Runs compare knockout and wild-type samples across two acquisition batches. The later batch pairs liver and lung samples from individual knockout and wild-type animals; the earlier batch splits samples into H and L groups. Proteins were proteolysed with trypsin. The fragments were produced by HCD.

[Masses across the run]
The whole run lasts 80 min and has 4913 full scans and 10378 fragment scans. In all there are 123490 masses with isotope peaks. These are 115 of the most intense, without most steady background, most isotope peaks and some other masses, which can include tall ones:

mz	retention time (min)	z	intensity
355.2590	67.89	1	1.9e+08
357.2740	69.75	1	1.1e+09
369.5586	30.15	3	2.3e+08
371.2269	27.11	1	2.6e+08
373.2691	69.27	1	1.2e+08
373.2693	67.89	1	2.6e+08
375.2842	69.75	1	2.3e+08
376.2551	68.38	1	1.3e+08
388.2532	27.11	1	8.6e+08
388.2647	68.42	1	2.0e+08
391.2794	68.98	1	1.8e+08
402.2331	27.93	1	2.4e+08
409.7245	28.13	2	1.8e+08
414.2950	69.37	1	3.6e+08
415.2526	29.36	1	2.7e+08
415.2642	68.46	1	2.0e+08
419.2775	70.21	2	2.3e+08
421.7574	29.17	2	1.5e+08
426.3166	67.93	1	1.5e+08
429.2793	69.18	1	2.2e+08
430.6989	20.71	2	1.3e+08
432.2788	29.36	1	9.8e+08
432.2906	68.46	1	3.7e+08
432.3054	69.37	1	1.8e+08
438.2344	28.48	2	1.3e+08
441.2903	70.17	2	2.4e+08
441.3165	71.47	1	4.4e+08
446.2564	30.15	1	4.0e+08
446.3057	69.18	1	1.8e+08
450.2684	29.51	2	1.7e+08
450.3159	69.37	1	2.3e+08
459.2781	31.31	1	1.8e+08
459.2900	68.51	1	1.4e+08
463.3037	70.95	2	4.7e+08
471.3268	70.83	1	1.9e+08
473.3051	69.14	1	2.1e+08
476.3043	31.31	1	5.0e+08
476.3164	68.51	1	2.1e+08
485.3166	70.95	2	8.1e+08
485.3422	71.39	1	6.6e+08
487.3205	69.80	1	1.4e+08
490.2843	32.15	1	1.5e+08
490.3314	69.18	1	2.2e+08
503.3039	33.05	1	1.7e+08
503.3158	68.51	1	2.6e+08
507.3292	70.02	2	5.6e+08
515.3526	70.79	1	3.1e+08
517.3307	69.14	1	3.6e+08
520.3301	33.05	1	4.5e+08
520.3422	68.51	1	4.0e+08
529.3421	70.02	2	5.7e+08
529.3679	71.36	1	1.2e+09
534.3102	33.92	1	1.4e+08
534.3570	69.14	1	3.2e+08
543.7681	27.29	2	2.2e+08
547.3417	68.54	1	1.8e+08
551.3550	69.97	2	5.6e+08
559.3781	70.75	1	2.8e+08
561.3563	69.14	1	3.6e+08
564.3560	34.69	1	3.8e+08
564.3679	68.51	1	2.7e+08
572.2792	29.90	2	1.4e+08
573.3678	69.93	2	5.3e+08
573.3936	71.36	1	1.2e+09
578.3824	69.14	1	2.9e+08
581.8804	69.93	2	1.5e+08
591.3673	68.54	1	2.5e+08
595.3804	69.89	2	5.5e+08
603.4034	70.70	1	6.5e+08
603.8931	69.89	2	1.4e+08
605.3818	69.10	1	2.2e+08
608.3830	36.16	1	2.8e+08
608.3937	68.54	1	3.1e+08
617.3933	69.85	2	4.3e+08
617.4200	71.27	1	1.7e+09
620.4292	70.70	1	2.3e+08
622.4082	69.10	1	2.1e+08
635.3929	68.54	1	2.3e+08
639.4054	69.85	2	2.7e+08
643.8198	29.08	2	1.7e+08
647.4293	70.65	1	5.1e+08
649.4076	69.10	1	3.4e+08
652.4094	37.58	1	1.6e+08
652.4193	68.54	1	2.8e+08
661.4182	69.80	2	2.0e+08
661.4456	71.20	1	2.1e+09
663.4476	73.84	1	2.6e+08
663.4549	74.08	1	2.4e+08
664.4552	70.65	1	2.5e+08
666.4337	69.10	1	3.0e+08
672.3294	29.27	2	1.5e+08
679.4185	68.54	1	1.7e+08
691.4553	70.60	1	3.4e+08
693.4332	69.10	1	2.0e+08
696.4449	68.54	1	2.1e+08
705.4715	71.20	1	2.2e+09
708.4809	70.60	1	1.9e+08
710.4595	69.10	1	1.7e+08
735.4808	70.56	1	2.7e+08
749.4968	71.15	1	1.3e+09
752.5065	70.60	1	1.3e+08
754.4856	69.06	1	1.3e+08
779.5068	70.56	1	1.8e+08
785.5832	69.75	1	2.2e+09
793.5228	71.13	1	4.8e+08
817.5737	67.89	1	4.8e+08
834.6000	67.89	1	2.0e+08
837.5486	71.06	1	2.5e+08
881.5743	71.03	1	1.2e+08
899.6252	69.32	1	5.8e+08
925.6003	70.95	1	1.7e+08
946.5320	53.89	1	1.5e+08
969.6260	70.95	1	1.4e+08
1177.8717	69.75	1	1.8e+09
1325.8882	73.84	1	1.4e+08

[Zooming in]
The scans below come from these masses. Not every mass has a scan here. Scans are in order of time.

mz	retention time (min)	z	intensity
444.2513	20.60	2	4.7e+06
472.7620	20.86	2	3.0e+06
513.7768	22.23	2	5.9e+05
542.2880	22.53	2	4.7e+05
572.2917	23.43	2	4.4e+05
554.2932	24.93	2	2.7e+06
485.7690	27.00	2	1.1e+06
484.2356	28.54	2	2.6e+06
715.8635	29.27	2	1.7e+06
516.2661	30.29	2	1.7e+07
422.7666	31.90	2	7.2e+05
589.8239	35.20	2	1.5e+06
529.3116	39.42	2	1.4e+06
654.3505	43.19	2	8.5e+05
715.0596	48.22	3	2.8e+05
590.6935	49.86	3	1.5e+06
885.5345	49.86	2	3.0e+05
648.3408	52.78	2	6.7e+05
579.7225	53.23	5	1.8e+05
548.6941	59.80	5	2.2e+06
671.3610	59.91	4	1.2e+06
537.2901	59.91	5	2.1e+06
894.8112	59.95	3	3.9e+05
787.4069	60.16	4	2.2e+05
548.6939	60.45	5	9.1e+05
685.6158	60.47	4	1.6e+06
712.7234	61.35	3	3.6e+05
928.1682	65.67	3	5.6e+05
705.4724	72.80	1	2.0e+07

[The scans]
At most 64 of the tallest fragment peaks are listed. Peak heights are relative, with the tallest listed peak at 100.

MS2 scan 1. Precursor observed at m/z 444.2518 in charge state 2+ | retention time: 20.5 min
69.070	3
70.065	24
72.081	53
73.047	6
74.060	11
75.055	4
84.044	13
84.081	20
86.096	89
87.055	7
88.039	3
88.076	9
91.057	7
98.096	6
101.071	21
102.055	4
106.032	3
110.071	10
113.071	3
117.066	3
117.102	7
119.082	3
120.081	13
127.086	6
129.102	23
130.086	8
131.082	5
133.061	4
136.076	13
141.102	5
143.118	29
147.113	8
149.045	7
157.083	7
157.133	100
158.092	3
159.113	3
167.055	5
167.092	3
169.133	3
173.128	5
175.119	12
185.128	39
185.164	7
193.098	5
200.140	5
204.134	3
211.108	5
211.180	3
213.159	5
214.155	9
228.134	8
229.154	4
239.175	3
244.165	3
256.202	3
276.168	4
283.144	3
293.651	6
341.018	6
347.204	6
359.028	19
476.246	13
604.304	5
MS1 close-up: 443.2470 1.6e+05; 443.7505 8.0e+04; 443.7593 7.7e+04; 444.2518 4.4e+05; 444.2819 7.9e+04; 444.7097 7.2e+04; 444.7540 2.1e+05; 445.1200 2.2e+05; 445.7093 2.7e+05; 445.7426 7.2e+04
First choice: AIVQEATR
P(correct): 99%
Explained peaks:
- a2, 157.13
- Imm-L/I, 86.10
- Imm-V, 72.08
- b2, 185.13
- Imm-Q, 101.07
- y4, 476.25
- Imm-E-18, 84.04
- y1, 175.12
- Imm-T, 74.06
- internal VQ, 228.13
- internal IV-28, 185.16
- y3, 347.20
- y5-18(2+), 293.65
- internal VQ-28, 200.14
- y5, 604.30
- internal IV, 213.16
- y2, 276.17
- Imm-E, 102.06
- y1-17, 158.09
- a3, 256.20

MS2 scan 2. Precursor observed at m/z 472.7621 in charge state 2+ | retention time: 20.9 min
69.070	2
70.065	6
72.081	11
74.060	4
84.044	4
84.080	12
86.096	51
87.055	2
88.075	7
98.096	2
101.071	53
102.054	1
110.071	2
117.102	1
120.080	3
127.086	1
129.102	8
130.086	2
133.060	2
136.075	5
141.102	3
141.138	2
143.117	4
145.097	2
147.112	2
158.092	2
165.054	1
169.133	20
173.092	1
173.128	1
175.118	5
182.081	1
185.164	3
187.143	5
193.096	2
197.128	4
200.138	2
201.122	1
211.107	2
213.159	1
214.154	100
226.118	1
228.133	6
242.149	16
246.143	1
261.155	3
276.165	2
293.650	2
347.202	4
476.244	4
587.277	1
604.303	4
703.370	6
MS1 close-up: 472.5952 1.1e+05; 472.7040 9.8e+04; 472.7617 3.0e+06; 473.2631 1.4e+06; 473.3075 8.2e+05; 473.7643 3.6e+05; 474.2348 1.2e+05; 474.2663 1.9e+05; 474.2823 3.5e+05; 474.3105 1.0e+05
Relative to scan 1, the neutral mass is about 57.02 Da heavier. Recurring here: that scan's y1, y2, y3, y4 and y5. Moved by the same mass: that scan's b2 to 242.15.
First choice: [+57.0215]-AIVQEATR
P(correct): 75%
Explained peaks:
- a2, 214.15
- a1, 101.07
- Imm-L/I, 86.10
- b2, 242.15
- Imm-V, 72.08
- y6, 703.37
- internal VQ, 228.13
- y1, 175.12
- y5, 604.30
- Imm-T, 74.06
- y4, 476.24
- Imm-E-18, 84.04
- y3, 347.20
- internal IV-28, 185.16
- y5-18(2+), 293.65
- y2, 276.17
- internal VQ-28, 200.14
- y1-17, 158.09
- internal AT-28, 145.10
- internal IV, 213.16
- Imm-E, 102.05
- y5-17, 587.28
- internal AT, 173.09

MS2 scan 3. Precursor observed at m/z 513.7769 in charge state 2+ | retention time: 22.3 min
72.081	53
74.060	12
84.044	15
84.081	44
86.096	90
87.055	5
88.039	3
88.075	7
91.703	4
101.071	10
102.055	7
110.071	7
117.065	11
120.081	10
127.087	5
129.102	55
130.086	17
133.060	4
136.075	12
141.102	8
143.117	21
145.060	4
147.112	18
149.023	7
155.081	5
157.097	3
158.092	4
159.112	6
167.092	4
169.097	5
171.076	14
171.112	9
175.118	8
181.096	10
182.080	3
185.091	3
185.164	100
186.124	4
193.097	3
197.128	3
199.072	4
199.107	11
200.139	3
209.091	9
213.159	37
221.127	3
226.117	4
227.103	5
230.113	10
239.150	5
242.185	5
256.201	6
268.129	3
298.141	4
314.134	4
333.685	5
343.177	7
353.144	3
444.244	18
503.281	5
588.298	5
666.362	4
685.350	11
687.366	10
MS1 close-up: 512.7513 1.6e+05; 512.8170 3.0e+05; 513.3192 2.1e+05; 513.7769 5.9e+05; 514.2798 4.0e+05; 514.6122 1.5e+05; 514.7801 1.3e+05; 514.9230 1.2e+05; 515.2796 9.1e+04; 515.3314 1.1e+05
First choice: LVEPGSPAEK
P(correct): 95%
Explained peaks:
- a2, 185.16
- Imm-L/I, 86.10
- y1-18, 129.10
- Imm-V, 72.08
- Imm-K-17, 84.08
- b2, 213.16
- y1, 147.11
- y4, 444.24
- y1-17, 130.09
- Imm-E-18, 84.04
- y7, 685.35
- internal EP-28, 199.11
- internal GS-28, 117.07
- internal EP-18, 209.09
- internal PA-28, 141.10
- Imm-E, 102.06
- y7(2+), 343.18
- internal PG-28, 127.09
- y6, 588.30
- internal EP, 227.10
- internal PA, 169.10
- internal PG, 155.08
- internal PAE, 298.14
- internal GS, 145.06
- internal SP, 185.09
- internal SP-28, 157.10

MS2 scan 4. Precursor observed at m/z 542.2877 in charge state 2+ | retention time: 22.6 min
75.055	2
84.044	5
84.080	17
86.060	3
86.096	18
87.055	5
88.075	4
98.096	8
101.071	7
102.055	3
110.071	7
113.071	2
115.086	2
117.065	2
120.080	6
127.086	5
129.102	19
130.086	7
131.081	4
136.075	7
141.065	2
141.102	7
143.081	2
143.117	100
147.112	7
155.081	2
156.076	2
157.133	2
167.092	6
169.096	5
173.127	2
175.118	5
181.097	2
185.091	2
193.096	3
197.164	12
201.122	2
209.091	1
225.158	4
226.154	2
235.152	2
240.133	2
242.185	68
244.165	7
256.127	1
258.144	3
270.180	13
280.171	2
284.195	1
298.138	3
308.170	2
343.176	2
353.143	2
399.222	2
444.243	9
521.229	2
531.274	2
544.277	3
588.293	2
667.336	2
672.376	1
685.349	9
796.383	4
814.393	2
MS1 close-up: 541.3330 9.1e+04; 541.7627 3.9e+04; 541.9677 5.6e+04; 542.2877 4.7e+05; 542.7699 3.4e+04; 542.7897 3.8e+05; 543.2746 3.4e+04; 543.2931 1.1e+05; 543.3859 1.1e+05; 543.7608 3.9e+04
Against scan 3, this peptide measures about 57.02 Da heavier. Shared peaks include scan 3's y1, y4, y6, y7 and y7(2+). Shifted by that mass: scan 3's b2 to 270.18.
First choice: [+57.0215]-LVEPGSPAEK
P(correct): 70%
Explained peaks:
- a1, 143.12
- a2, 242.19
- y1-18, 129.10
- Imm-L/I, 86.10
- Imm-K-17, 84.08
- b2, 270.18
- y7, 685.35
- y4, 444.24
- y1, 147.11
- internal PA-28, 141.10
- y1-17, 130.09
- Imm-E-18, 84.04
- internal PG-28, 127.09
- internal PA, 169.10
- y8-18, 796.38
- internal PAE, 298.14
- y2-18, 258.14
- Imm-E, 102.06
- y6, 588.29
- y7(2+), 343.18
- y7-18, 667.34
- internal PG, 155.08
- internal SP, 185.09
- y8, 814.39
- b3, 399.22
- y5, 531.27
- internal SPA, 256.13

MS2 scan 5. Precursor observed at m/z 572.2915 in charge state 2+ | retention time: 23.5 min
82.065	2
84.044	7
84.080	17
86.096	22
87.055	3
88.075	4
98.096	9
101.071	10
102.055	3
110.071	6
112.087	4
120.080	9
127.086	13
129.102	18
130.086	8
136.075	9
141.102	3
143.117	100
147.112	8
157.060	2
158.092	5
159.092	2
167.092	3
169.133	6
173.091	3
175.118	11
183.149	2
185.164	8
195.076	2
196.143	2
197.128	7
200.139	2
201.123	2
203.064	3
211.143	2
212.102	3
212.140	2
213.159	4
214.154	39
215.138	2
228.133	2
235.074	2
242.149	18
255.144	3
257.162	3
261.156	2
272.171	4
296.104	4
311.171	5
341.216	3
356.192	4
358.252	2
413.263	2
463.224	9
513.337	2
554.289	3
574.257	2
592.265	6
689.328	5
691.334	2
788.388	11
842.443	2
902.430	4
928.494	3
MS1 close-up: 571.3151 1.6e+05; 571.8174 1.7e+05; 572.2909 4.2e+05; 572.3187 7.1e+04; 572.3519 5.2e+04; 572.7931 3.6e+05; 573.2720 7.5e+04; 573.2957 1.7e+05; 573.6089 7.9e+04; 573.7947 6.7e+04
First choice: [+57.0215]-IANPVEGSSGR
P(correct): 70%
Explained peaks:
- a1, 143.12
- a2, 214.15
- Imm-L/I, 86.10
- b2, 242.15
- y8, 788.39
- y1, 175.12
- y5, 463.22
- Imm-E-18, 84.04
- internal PV, 197.13
- internal PV-28, 169.13
- y6, 592.27
- internal NPV, 311.17
- y1-17, 158.09
- y9, 902.43
- b3, 356.19
- Imm-R-17, 112.09
- Imm-N, 87.06
- internal NP, 212.10
- Imm-E, 102.06
- y7, 691.33
- y6-18, 574.26

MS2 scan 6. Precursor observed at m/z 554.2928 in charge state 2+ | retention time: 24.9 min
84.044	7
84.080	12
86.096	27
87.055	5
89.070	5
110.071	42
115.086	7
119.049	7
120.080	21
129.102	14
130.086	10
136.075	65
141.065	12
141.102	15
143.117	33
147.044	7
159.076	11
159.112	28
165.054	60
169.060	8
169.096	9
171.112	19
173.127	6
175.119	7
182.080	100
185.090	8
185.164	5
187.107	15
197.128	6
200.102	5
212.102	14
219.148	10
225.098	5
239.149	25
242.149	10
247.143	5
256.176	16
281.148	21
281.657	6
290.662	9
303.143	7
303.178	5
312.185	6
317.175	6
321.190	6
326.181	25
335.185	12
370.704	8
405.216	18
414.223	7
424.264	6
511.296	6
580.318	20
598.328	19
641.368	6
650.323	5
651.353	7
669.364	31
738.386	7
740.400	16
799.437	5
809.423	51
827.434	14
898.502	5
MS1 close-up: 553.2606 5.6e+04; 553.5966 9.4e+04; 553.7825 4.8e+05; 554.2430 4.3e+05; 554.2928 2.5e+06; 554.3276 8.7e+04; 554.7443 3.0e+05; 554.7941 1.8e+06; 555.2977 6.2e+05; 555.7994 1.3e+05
First choice: VRPASSAASVY
P(correct): 99%
Explained peaks:
- y1, 182.08
- Imm-Y, 136.08
- b9-18, 809.42
- b7, 669.36
- internal SV-28, 159.11
- b7-18(2+), 326.18
- b2-17, 239.15
- y2, 281.15
- b6-18, 580.32
- b6, 598.33
- b9-18(2+), 405.22
- b2, 256.18
- b8, 740.40
- internal PA-28, 141.10
- internal SV, 187.11
- b9, 827.43
- b7(2+), 335.19
- internal AS-18, 141.07
- internal AS, 159.08
- internal PA, 169.10
- b6-18(2+), 290.66
- b8(2+), 370.70
- b7-18, 651.35
- b9(2+), 414.22
- b4, 424.26
- b5, 511.30
- a7, 641.37
- a9, 799.44
- b5-18(2+), 247.14

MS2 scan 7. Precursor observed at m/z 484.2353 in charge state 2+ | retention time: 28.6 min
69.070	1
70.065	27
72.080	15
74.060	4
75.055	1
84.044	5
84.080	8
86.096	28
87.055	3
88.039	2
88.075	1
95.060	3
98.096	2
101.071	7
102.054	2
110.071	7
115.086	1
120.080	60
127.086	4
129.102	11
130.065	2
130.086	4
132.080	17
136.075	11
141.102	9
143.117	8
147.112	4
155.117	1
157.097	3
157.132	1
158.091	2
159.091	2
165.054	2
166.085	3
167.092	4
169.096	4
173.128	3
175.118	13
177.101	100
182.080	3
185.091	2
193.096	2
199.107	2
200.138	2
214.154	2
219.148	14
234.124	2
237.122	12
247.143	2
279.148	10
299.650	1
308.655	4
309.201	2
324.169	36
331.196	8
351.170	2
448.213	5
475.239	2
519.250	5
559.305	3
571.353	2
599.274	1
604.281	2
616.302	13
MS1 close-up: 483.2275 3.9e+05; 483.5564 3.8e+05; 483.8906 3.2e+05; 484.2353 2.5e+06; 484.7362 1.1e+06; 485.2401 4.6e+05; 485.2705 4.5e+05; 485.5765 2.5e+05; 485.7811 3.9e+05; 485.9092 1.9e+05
First choice: [+57.0215]-FFPASADR
P(correct): 60%
Explained peaks:
- a1, 177.10
- Imm-F, 120.08
- a2, 324.17
- Imm-P, 70.07
- y6, 616.30
- y1, 175.12
- internal PA-28, 141.10
- y4, 448.21
- y5, 519.25
- y6(2+), 308.66
- internal PA, 169.10
- y1-17, 158.09
- Imm-D, 88.04
- y6-18(2+), 299.65
- y6-17, 599.27

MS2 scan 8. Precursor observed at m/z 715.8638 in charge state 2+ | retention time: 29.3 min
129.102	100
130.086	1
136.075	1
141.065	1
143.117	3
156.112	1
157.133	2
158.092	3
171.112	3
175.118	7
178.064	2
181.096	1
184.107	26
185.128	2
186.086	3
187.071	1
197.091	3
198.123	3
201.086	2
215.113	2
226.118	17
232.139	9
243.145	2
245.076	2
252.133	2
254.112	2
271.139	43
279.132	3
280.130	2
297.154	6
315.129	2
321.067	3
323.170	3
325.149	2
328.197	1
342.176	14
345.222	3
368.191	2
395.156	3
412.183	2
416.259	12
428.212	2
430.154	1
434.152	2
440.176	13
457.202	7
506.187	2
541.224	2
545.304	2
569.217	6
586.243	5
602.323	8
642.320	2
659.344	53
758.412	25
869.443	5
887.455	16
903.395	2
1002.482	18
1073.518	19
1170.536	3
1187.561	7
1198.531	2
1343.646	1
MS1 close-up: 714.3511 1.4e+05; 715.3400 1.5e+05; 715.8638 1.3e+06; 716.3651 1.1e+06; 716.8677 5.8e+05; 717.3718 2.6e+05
First choice: KVNSDEVGGEALGR
P(correct): 98%
Explained peaks:
- y7, 659.34
- y8, 758.41
- y10, 1002.48
- y9, 887.46
- y4, 416.26
- y2, 232.14
- y6, 602.32
- y1, 175.12
- y9-18, 869.44
- y1-17, 158.09
- y3, 345.22
- y5, 545.30
- y7-17, 642.32
- y2-17, 215.11
- internal GGEA, 315.13
- y3-17, 328.20

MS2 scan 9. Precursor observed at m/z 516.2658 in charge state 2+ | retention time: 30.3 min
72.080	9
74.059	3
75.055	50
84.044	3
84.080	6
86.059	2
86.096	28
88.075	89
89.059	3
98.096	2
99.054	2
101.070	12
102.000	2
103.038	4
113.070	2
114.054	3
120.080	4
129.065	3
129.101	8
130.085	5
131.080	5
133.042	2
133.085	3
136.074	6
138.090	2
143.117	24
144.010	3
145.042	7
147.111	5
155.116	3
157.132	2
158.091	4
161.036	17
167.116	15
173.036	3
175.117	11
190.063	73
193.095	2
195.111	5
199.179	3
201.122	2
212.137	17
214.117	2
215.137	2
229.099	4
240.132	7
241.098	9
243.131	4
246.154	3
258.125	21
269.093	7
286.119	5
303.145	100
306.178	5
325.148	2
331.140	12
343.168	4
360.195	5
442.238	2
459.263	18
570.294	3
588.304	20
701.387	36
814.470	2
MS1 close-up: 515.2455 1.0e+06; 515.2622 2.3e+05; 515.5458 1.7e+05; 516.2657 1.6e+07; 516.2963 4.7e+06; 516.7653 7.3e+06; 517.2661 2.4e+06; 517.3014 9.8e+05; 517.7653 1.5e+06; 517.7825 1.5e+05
First choice: [+57.0215]-C[+57.0215]IIPNETK
P(correct): 25%
Alternatives: [+57.0215]-C[+57.0215]LIPNETK - 10%
The I/L forms fit the peaks equally well.
Explained peaks, assuming the first:
- a2, 303.15
- a1, 190.06
- y6, 701.39
- Imm-L/I, 86.10
- y5, 588.30
- b2, 331.14
- y1-18, 129.10
- Imm-K-17, 84.08
- y1, 147.11
- y1-17, 130.09
- Imm-T, 74.06
- y5-18, 570.29
- Imm-E-18, 84.04
- y7, 814.47
- Imm-C(cam), 133.04

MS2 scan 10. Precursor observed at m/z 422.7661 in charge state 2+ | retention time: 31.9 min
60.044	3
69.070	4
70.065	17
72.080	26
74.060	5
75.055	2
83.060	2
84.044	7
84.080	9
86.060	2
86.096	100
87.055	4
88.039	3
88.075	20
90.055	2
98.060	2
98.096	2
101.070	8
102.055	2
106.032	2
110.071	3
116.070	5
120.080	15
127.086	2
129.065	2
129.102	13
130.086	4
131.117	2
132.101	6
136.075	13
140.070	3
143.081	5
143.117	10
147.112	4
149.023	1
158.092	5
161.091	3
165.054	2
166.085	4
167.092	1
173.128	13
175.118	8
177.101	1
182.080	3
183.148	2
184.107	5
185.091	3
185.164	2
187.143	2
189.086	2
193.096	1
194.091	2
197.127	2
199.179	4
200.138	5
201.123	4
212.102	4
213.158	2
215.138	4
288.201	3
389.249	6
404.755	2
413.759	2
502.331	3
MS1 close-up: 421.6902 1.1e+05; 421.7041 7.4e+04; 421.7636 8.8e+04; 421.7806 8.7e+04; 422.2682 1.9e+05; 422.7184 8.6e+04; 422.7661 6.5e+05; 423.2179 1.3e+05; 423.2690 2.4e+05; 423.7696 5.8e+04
First choice: QTIITLR
P(correct): 35%
Explained peaks:
- Imm-L/I, 86.10
- a1, 101.07
- y1, 175.12
- Imm-Q-17, 84.04
- y3, 389.25
- y1-17, 158.09
- Imm-T, 74.06
- b2-18, 212.10
- y4, 502.33
- y2, 288.20
- precursor-18(2+), 413.76

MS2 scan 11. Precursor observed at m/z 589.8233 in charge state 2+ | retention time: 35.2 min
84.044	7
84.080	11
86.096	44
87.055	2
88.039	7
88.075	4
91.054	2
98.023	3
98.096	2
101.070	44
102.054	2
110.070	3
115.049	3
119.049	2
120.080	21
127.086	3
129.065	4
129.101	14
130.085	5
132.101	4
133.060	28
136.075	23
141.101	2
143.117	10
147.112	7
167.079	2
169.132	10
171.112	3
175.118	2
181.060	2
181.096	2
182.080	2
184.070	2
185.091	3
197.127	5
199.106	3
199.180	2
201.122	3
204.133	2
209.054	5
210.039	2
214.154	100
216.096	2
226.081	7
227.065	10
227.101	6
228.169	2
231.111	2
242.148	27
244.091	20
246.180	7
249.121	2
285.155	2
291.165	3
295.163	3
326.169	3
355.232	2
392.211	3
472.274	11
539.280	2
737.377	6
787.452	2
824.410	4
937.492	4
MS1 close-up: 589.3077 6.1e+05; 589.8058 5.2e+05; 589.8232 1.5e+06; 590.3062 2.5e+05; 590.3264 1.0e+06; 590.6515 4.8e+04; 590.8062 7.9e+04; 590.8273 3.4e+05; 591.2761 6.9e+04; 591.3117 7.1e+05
First choice: [+57.0215]-ALLSPTFTSGK
P(correct): 90%
Explained peaks:
- a2, 214.15
- Imm-L/I, 86.10
- a1, 101.07
- b2, 242.15
- Imm-F, 120.08
- y1-18, 129.10
- Imm-K-17, 84.08
- y1, 147.11
- y7, 737.38
- y1-17, 130.09
- b1, 129.07
- y8, 824.41
- y9, 937.49
- y4, 392.21
- internal PT, 199.11
- internal LS, 201.12
- y3, 291.17
- internal PT-28, 171.11
- internal SP, 185.09
- y2, 204.13
- internal TF, 249.12
- internal PT-18, 181.10
- internal TF-18, 231.11
- y5, 539.28
- b3, 355.23
- internal SP-18, 167.08

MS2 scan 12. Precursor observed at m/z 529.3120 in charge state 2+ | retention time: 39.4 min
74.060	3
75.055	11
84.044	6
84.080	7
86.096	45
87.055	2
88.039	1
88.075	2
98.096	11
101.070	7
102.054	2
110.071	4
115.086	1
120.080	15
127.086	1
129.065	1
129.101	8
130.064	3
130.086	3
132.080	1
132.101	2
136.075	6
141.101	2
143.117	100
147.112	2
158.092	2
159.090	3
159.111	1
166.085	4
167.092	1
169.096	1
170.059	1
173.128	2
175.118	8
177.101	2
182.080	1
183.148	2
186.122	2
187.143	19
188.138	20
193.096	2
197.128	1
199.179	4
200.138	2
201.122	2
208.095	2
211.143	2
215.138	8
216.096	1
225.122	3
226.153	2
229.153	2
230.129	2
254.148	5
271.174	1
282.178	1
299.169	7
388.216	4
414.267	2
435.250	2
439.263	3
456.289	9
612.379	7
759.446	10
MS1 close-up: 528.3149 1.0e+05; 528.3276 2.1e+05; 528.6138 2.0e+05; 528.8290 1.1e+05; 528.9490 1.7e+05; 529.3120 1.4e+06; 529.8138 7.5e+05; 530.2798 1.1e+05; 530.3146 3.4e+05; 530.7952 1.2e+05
First choice: [+57.0215]-IQFGVPLAR
P(correct): 45%
Explained peaks:
- a1, 143.12
- Imm-L/I, 86.10
- Imm-F, 120.08
- y7, 759.45
- y4, 456.29
- y1, 175.12
- y6, 612.38
- Imm-Q, 101.07
- b2, 299.17
- Imm-Q-17, 84.04
- internal GVP, 254.15
- y4-17, 439.26
- internal PL, 211.14
- y1-17, 158.09
- internal PL-28, 183.15
- internal VP, 197.13
- internal PLA, 282.18
- a2, 271.17

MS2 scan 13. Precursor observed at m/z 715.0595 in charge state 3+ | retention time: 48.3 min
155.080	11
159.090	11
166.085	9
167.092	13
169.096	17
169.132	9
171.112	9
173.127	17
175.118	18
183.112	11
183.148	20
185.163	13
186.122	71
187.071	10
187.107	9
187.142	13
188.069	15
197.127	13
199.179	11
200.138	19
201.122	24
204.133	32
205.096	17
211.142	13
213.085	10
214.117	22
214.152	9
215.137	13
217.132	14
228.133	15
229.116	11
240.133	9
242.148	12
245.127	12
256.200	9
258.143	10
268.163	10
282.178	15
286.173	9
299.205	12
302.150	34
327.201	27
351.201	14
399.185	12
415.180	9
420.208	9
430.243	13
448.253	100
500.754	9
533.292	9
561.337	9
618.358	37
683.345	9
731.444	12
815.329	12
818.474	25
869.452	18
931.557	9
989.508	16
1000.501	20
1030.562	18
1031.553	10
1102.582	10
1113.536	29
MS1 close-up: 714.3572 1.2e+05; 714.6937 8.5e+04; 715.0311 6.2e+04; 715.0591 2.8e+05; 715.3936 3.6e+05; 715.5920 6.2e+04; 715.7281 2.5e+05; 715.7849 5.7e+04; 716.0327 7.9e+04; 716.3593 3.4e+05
First choice: [+57.0215]-KLPSDVTEGEVISLGLPFGK
P(correct): 90%
Explained peaks:
- y4, 448.25
- b1, 186.12
- y6, 618.36
- internal PFG, 302.15
- y2, 204.13
- b10, 1113.54
- y8, 818.47
- b2-17, 282.18
- y3, 351.20
- y4-18, 430.24
- b2, 299.21
- b4(2+), 242.15
- internal PSDV, 399.19
- y7, 731.44
- internal GLP, 268.16
- internal SLG, 258.14
- internal SLG-18, 240.13
- y9, 931.56
- y5, 561.34
- y2-17, 187.11
- internal EGEV, 415.18

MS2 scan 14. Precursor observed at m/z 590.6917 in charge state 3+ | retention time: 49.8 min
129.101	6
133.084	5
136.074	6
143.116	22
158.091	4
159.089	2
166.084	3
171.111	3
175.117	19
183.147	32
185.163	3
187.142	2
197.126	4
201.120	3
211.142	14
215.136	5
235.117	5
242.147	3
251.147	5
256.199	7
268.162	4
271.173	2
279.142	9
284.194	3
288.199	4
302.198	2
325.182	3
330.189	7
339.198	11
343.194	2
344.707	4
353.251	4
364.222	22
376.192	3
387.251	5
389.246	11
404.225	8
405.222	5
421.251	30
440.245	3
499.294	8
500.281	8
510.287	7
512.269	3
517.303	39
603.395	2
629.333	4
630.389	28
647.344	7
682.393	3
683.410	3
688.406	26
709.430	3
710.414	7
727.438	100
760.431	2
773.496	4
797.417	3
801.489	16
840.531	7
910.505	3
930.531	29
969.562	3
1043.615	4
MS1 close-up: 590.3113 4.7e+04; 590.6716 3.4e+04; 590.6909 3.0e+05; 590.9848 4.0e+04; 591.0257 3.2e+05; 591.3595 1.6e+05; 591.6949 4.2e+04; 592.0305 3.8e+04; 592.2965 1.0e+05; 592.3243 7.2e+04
First choice: [+57.0215]-LLHPLGIELPLQTLR
P(correct): 90%
Explained peaks:
- y6, 727.44
- y4, 517.30
- internal PL-28, 183.15
- b3, 421.25
- b8, 930.53
- y5, 630.39
- b6, 688.41
- y6(2+), 364.22
- a1, 143.12
- y1, 175.12
- b7, 801.49
- internal PL, 211.14
- internal PLQ, 339.20
- y3, 389.25
- y4-17, 500.28
- y4-18, 499.29
- internal PLGIE, 510.29
- a2, 256.20
- y6-17, 710.41
- internal HP, 235.12
- internal HPLG, 405.22
- internal TL, 215.14
- internal LH, 251.15
- y2, 288.20
- b9, 1043.62
- b6(2+), 344.71
- a7, 773.50
- internal PLG, 268.16
- y1-17, 158.09
- internal TL-18, 197.13
- internal PLQT, 440.25
- b2, 284.19
- b1, 171.11
- y8, 969.56
- internal LQ, 242.15
- y6-18, 709.43
- internal LQT-18, 325.18
- y2-17, 271.17
- internal TL-28, 187.14
- internal LQT, 343.19

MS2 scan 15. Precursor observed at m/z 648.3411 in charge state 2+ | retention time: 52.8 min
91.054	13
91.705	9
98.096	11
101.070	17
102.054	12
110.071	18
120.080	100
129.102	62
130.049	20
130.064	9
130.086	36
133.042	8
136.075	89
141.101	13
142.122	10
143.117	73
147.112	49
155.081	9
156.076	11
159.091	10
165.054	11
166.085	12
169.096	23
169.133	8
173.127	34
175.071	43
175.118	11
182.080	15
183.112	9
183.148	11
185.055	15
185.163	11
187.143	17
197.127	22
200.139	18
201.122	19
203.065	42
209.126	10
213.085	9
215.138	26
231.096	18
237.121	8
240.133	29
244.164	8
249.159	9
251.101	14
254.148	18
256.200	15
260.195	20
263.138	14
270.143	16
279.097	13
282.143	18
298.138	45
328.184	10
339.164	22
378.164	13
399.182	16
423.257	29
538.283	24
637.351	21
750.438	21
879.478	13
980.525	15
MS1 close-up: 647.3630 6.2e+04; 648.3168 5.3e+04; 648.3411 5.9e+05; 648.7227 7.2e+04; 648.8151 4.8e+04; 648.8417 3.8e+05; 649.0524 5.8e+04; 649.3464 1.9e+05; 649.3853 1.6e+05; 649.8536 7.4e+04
First choice: DSLTELVDYLK
P(correct): 99%
Explained peaks:
- Imm-Y, 136.08
- y1-18, 129.10
- y1, 147.11
- b3-18, 298.14
- a2, 175.07
- b2, 203.07
- y1-17, 130.09
- y3, 423.26
- y4, 538.28
- y6, 750.44
- y5, 637.35
- y2, 260.20
- b4-18, 399.18
- y8, 980.53
- b2-18, 185.06
- y7, 879.48
- internal VDY, 378.16
- Imm-E, 102.05
- internal LVD, 328.18

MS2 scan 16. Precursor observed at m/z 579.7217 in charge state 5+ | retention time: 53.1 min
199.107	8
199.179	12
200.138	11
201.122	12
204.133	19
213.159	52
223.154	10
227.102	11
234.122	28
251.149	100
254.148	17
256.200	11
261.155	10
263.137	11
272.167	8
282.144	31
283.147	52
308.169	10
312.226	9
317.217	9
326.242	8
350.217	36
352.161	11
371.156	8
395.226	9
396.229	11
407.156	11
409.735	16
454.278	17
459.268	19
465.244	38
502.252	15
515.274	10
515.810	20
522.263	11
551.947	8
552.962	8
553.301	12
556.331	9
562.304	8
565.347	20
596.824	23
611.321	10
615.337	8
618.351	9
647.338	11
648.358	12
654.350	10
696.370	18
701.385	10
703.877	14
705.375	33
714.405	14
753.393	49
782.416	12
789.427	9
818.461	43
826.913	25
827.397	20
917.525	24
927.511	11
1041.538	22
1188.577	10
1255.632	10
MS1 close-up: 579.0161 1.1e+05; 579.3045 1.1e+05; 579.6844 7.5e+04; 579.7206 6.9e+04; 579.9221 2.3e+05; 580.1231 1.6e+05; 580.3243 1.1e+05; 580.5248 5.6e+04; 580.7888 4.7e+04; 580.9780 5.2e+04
First choice: LHVDPENFRLLGNM[+15.9949]IVIVLGH[+57.0215]HLGK
P(correct): 70%
Alternatives: LHVDPENFRLLGNM[+15.9949]IVIVLGHH[+57.0215]LGK - 5%
The peaks do not settle the modification site.
Explained peaks, assuming the first:
- b2, 251.15
- internal IV, 213.16
- b13(2+), 753.39
- y7, 818.46
- b4, 465.24
- b3, 350.22
- y6, 705.38
- b14(2+), 826.91
- y8, 917.53
- y10(2+), 565.35
- y9(2+), 515.81
- y2, 204.13
- y8(2+), 459.27
- b12(2+), 696.37
- y4, 454.28
- y7(2+), 409.74
- internal LGH[+57.0215]H, 502.25
- y5, 648.36
- internal PE, 227.10
- internal HVD, 352.16
- a2, 223.15
- b10(2+), 611.32
- internal HLG, 308.17
- y3, 317.22
- internal VIV, 312.23
- internal PE-28, 199.11
- internal IVI, 326.24

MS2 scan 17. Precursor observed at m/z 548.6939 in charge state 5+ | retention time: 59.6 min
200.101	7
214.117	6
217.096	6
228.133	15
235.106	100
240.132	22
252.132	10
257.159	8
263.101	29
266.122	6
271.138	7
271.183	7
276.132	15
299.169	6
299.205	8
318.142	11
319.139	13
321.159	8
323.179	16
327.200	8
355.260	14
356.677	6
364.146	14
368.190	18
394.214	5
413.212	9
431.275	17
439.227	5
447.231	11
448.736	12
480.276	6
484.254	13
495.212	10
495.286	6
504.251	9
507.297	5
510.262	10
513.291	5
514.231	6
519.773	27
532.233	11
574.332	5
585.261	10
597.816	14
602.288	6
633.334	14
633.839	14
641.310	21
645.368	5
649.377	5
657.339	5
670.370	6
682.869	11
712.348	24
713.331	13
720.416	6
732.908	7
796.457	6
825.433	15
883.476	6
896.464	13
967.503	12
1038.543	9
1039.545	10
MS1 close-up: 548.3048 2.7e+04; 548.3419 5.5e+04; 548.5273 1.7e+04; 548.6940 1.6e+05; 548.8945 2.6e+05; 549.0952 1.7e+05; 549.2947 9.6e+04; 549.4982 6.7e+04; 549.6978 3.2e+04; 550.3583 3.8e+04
First choice: DFTPAAQAAFQKVVAGVAAALAH[+57.0215]KYH
P(correct): 70%
Explained peaks:
- a2, 235.11
- b2, 263.10
- y9(2+), 519.77
- y5, 712.35
- internal PAA, 240.13
- y4, 641.31
- internal PAAQ, 368.19
- internal H[+57.0215]K, 323.18
- y6, 825.43
- internal FQ, 276.13
- internal VAG, 228.13
- y11(2+), 597.82
- b3, 364.15
- y12(2+) M+1, 633.84
- y12(2+), 633.33
- y2, 319.14
- b7-18, 713.33
- y8(2+), 484.25
- y7, 896.46
- y7(2+), 448.74
- y8, 967.50
- y3, 447.23
- b5, 532.23
- y13(2+), 682.87
- b6-18, 585.26
- internal PAAQAA, 510.26
- y9 M+1, 1039.55
- y9, 1038.54
- y6(2+), 413.21
- y4(2+), 321.16
- internal VVAG, 327.20
- internal QK, 257.16
- internal AAQ, 271.14
- internal AQ, 200.10
- y5(2+), 356.68
- internal AGVA, 299.17
- y19(3+), 670.37
- y15(2+), 796.46
- b5-18, 514.23
- internal AH[+57.0215], 266.12
- internal AAA, 214.12
- internal LAH[+57.0215]K, 507.30
- internal PAAQA, 439.23
- internal AH[+57.0215]K, 394.21

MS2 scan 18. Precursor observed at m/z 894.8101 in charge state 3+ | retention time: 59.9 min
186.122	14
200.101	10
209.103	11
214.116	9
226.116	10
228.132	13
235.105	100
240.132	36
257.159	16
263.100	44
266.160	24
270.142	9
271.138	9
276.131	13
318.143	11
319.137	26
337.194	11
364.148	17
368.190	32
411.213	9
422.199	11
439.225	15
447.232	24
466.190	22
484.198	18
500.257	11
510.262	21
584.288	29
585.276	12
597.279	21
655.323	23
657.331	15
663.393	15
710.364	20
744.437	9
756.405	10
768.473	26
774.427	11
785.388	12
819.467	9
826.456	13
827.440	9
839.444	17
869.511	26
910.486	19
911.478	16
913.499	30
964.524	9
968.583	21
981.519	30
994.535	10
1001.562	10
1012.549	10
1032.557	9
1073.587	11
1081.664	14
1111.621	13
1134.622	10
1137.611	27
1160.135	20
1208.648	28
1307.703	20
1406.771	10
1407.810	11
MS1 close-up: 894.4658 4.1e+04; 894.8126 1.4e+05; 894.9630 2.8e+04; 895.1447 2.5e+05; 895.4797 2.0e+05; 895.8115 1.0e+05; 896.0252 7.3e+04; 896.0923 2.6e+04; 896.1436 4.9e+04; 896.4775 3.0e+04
First choice: DFTPAAQAAFQKVVAGVAAALAHKYH
P(correct): 99%
Explained peaks:
- a2, 235.11
- b2, 263.10
- internal PAA, 240.13
- internal PAAQ, 368.19
- y9, 981.52
- y4, 584.29
- y12, 1208.65
- y11, 1137.61
- y2, 319.14
- y3, 447.23
- internal HK, 266.16
- y5, 655.32
- internal PAAQAA, 510.26
- y23(2+), 1160.14
- y13, 1307.70
- y8, 910.49
- y7, 839.44
- b3, 364.15
- internal QK, 257.16
- internal PAAQA, 439.23
- internal FQ, 276.13
- internal VAG, 228.13
- y22(2+), 1111.62
- internal AHKY, 500.26
- internal AH, 209.10
- internal AHK, 337.19
- y14, 1406.77
- internal AQ, 200.10
- internal AAQ, 271.14
- internal TPA, 270.14
- internal AAA, 214.12

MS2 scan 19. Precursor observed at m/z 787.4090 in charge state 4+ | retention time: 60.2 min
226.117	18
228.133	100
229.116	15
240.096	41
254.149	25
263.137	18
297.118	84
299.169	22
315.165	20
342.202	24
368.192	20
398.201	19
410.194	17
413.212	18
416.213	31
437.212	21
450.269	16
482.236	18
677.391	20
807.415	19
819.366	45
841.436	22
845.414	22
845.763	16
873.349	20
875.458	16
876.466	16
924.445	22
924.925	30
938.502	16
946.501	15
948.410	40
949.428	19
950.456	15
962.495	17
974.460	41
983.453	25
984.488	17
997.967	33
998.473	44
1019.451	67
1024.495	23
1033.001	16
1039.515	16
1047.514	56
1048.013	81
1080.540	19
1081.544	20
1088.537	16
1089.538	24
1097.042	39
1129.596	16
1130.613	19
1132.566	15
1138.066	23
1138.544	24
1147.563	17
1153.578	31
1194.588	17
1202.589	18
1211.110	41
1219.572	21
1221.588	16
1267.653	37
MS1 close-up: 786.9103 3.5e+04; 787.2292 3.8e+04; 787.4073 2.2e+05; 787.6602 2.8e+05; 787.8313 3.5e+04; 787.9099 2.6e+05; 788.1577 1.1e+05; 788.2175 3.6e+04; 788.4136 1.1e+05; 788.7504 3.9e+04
First choice: [+57.0215]-LGANSLLDLVVFGRAC[+57.0215]ALSIAESC[+57.0215]RPGDK
P(correct): 70%
Explained peaks:
- b2, 228.13
- y19(2+) M+1, 1048.01
- y9, 1019.45
- y19(2+), 1047.51
- y7, 819.37
- y18(2+) M+1, 998.47
- y22(2+), 1211.11
- y8, 948.41
- y20(2+), 1097.04
- y23(2+), 1267.65
- y18(2+), 997.97
- y21(2+), 1153.58
- y4, 416.21
- internal LLD, 342.20
- b8, 841.44
- b3, 299.17
- y17(2+), 924.45
- y23(3+), 845.41
- y11, 1219.57
- internal NSL, 315.17
- y4-18, 398.20
- b4, 413.21
- b5-18, 482.24
- y22-17(2+), 1202.59
- b27(3+), 962.50
- y7(2+), 410.19
- y20-17(2+), 1088.54
- internal LD, 229.12

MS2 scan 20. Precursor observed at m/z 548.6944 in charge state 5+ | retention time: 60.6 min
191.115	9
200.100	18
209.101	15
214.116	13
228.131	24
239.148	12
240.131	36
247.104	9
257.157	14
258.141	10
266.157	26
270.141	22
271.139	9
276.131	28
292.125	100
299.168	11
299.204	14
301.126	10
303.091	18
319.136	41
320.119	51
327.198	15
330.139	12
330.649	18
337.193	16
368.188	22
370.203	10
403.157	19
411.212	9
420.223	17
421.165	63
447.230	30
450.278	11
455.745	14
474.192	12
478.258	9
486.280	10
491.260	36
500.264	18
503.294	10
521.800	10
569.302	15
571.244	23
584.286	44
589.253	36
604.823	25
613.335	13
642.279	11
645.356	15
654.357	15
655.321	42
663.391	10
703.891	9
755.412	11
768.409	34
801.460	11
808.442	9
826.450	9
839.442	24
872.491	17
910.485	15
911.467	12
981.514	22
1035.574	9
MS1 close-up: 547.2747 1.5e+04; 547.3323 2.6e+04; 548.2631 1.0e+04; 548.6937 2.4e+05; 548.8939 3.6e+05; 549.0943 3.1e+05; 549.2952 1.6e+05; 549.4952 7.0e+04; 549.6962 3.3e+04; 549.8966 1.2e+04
Compared with scan 18, the neutral mass is about 57.03 Da heavier. Shared peaks include scan 18's y2, y3, y4, y5, y7, y8 and y9. Moved by the same mass: scan 18's b2 to 320.12, b3 to 421.17.
First choice: [+57.0215]-DFTPAAQAAFQKVVAGVAAALAHKYH
P(correct): 75%
Explained peaks:
- a2, 292.13
- b3, 421.17
- b2, 320.12
- y4, 584.29
- y5, 655.32
- y2, 319.14
- internal PAA, 240.13
- b5, 589.25
- y9(2+), 491.26
- y6, 768.41
- y3, 447.23
- internal FQ, 276.13
- internal HK, 266.16
- y12(2+), 604.82
- internal VAG, 228.13
- y7, 839.44
- b5-18, 571.24
- internal TPA, 270.14
- internal PAAQ, 368.19
- y9, 981.51
- b3-18, 403.16
- internal AQ, 200.10
- y7(2+), 420.22
- internal AHK, 337.19
- internal AH, 209.10
- y11(2+), 569.30
- y13(2+), 654.36
- y8, 910.49
- internal VVAG, 327.20
- y8(2+), 455.75
- internal QK, 257.16
- internal AAA, 214.12
- internal LAHK, 450.28
- internal AGVA, 299.17
- b6-18, 642.28
- y2-18, 301.13
- internal FQKV, 503.29
- y14(2+), 703.89
- internal AAQ, 271.14

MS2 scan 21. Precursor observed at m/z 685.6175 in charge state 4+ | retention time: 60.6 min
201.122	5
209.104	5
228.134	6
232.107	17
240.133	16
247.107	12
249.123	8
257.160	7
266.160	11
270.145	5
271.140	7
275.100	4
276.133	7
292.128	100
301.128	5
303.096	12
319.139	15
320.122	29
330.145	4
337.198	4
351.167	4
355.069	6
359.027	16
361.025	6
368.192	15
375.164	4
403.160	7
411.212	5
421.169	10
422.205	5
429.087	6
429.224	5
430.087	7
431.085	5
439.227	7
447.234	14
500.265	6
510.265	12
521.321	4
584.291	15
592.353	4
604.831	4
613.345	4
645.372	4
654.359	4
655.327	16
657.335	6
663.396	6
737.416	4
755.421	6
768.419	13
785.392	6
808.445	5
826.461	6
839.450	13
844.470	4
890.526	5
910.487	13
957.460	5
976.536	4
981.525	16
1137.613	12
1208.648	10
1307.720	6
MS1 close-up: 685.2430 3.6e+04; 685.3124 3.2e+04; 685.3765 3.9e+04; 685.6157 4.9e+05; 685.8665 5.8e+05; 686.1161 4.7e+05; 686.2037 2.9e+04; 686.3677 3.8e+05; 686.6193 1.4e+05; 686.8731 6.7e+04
Relative to scan 18, this peptide measures about 57.03 Da heavier. Recurring here: scan 18's y4, y5, y7, y8, y9, y11, y12 and y13. Shifted by that mass: that scan's b3 to 421.17.
First choice: [+57.0215]-DFTPAAQAAFQKVVAGVAAALAHKYH
P(correct): 75%
Explained peaks:
- a2, 292.13
- b2, 320.12
- y5, 655.33
- internal PAA, 240.13
- y9, 981.53
- y2, 319.14
- y4, 584.29
- internal PAAQ, 368.19
- y3, 447.23
- y6, 768.42
- y8, 910.49
- y7, 839.45
- y11, 1137.61
- internal PAAQAA, 510.27
- internal HK, 266.16
- y12, 1208.65
- b3, 421.17
- internal FT, 249.12
- internal PAAQA, 439.23
- internal QK, 257.16
- b3-18, 403.16
- internal FQ, 276.13
- internal AAQ, 271.14
- y13, 1307.72
- internal VAG, 228.13
- internal TPA, 270.15
- y3-18, 429.22
- internal AH, 209.10
- y2-18, 301.13
- internal AHK, 337.20
- y12(2+), 604.83
- y19(2+), 976.54
- y13(2+), 654.36

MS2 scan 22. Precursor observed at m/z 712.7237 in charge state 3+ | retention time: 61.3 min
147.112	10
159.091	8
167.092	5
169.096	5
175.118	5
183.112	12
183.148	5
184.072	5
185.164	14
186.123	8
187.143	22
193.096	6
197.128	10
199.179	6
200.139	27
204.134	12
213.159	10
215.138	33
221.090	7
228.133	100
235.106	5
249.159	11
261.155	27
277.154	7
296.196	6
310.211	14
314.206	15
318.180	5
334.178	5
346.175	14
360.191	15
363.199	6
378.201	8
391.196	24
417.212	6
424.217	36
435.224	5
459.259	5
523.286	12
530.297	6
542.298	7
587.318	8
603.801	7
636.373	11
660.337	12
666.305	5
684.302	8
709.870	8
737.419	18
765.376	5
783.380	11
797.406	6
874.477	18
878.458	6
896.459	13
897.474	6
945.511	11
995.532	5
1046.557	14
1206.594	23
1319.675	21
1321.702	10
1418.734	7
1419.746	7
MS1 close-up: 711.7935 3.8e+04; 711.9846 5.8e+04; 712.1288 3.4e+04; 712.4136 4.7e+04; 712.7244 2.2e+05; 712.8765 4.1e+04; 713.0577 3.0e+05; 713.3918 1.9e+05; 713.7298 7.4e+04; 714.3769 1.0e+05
First choice: [+57.0215]-LGYLTLVLC[+57.0215]TAHTLVYGGK
P(correct): 70%
Explained peaks:
- b2, 228.13
- y4, 424.22
- internal LT, 215.14
- y3, 261.16
- a2, 200.14
- b3, 391.20
- y11, 1206.59
- internal LT-28, 187.14
- y12, 1319.68
- y8, 874.48
- y7, 737.42
- internal TLV, 314.21
- internal YLT-18, 360.19
- y10, 1046.56
- internal LV-28, 185.16
- y5, 523.29
- y2, 204.13
- y12(2+), 660.34
- internal YL-28, 249.16
- y9, 945.51
- y6, 636.37
- internal LT-18, 197.13
- y1, 147.11
- internal LV, 213.16
- y13(2+), 709.87
- b5-18, 587.32
- y2-18, 186.12
- internal YLT, 378.20
- y13 M+1, 1419.75
- y11(2+), 603.80
- internal YL, 277.15
- internal GY, 221.09
- y13, 1418.73
- internal GY-28, 193.10
- a3, 363.20
- internal TLV-18, 296.20
- internal GYL, 334.18
- internal GYLT, 435.22
- b18(2+), 995.53

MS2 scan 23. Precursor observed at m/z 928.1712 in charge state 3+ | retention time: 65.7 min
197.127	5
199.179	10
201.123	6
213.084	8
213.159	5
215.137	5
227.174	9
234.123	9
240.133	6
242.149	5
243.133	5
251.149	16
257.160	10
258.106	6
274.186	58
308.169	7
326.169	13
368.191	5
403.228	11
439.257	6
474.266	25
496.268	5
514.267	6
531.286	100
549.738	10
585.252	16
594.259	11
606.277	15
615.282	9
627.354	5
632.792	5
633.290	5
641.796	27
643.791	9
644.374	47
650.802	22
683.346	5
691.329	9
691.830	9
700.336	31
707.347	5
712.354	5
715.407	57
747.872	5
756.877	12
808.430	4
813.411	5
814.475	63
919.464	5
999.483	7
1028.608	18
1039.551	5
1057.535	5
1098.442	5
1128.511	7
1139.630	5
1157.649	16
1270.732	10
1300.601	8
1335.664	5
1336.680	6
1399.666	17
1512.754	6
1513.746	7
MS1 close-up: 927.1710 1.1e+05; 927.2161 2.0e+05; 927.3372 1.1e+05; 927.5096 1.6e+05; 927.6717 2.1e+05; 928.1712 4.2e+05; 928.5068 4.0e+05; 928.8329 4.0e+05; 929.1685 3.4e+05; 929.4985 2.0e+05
First choice: IAGC[+57.0215]LHM[+15.9949]TVETAVLIETLVALGAEVR
P(correct): 90%
Explained peaks:
- y5, 531.29
- y8, 814.48
- y2, 274.19
- y7, 715.41
- y6, 644.37
- b13(2+), 700.34
- b12-18(2+), 641.80
- y4, 474.27
- b12(2+), 650.80
- y10, 1028.61
- b13, 1399.67
- y11, 1157.65
- internal LH, 251.15
- b11-18(2+), 606.28
- b14(2+), 756.88
- y3, 403.23
- y2-17, 257.16
- internal LI-28, 199.18
- y12, 1270.73
- internal LI, 227.17
- b13-18(2+) M+1, 691.83
- b11(2+), 615.28
- b13-18(2+), 691.33
- b12, 1300.60
- b10, 1128.51
- b14 M+1, 1513.75
- b14, 1512.75
- internal GAE, 258.11
- internal TV, 201.12
- internal VL, 213.16
- b3, 242.15
- b17-18(2+), 919.46
- internal TL, 215.14
- y11-18, 1139.63
- b14-18(2+), 747.87
- b13-64, 1335.66
- internal IE, 243.13
- internal TL-18, 197.13

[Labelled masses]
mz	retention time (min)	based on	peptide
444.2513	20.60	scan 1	AIVQEATR
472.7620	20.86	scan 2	[+57.0215]-AIVQEATR (uncertain)
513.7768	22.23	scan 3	LVEPGSPAEK
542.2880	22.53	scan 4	[+57.0215]-LVEPGSPAEK (uncertain)
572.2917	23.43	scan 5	[+57.0215]-IANPVEGSSGR (uncertain)
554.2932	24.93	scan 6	VRPASSAASVY
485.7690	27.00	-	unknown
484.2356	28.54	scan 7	[+57.0215]-FFPASADR (uncertain)
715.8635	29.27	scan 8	KVNSDEVGGEALGR
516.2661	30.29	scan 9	[+57.0215]-C[+57.0215]IIPNETK (only a guess)
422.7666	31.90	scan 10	QTIITLR (only a guess)
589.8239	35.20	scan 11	[+57.0215]-ALLSPTFTSGK
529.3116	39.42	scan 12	[+57.0215]-IQFGVPLAR (only a guess)
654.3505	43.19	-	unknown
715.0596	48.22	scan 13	[+57.0215]-KLPSDVTEGEVISLGLPFGK
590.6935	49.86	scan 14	[+57.0215]-LLHPLGIELPLQTLR
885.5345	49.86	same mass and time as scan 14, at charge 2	[+57.0215]-LLHPLGIELPLQTLR
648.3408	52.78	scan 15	DSLTELVDYLK
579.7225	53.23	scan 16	LHVDPENFRLLGNM[+15.9949]IVIVLGH[+57.0215]HLGK (uncertain)
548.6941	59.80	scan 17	DFTPAAQAAFQKVVAGVAAALAH[+57.0215]KYH (uncertain)
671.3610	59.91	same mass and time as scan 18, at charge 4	DFTPAAQAAFQKVVAGVAAALAHKYH
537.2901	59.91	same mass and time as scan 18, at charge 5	DFTPAAQAAFQKVVAGVAAALAHKYH
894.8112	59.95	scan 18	DFTPAAQAAFQKVVAGVAAALAHKYH
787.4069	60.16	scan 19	[+57.0215]-LGANSLLDLVVFGRAC[+57.0215]ALSIAESC[+57.0215]RPGDK (uncertain)
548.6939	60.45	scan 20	[+57.0215]-DFTPAAQAAFQKVVAGVAAALAHKYH (uncertain)
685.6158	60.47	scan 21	[+57.0215]-DFTPAAQAAFQKVVAGVAAALAHKYH (uncertain)
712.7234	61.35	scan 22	[+57.0215]-LGYLTLVLC[+57.0215]TAHTLVYGGK (uncertain)
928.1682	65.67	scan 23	IAGC[+57.0215]LHM[+15.9949]TVETAVLIETLVALGAEVR
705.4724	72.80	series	probably an ethoxylated polymer, in a series 44.026 Da apart in neutral mass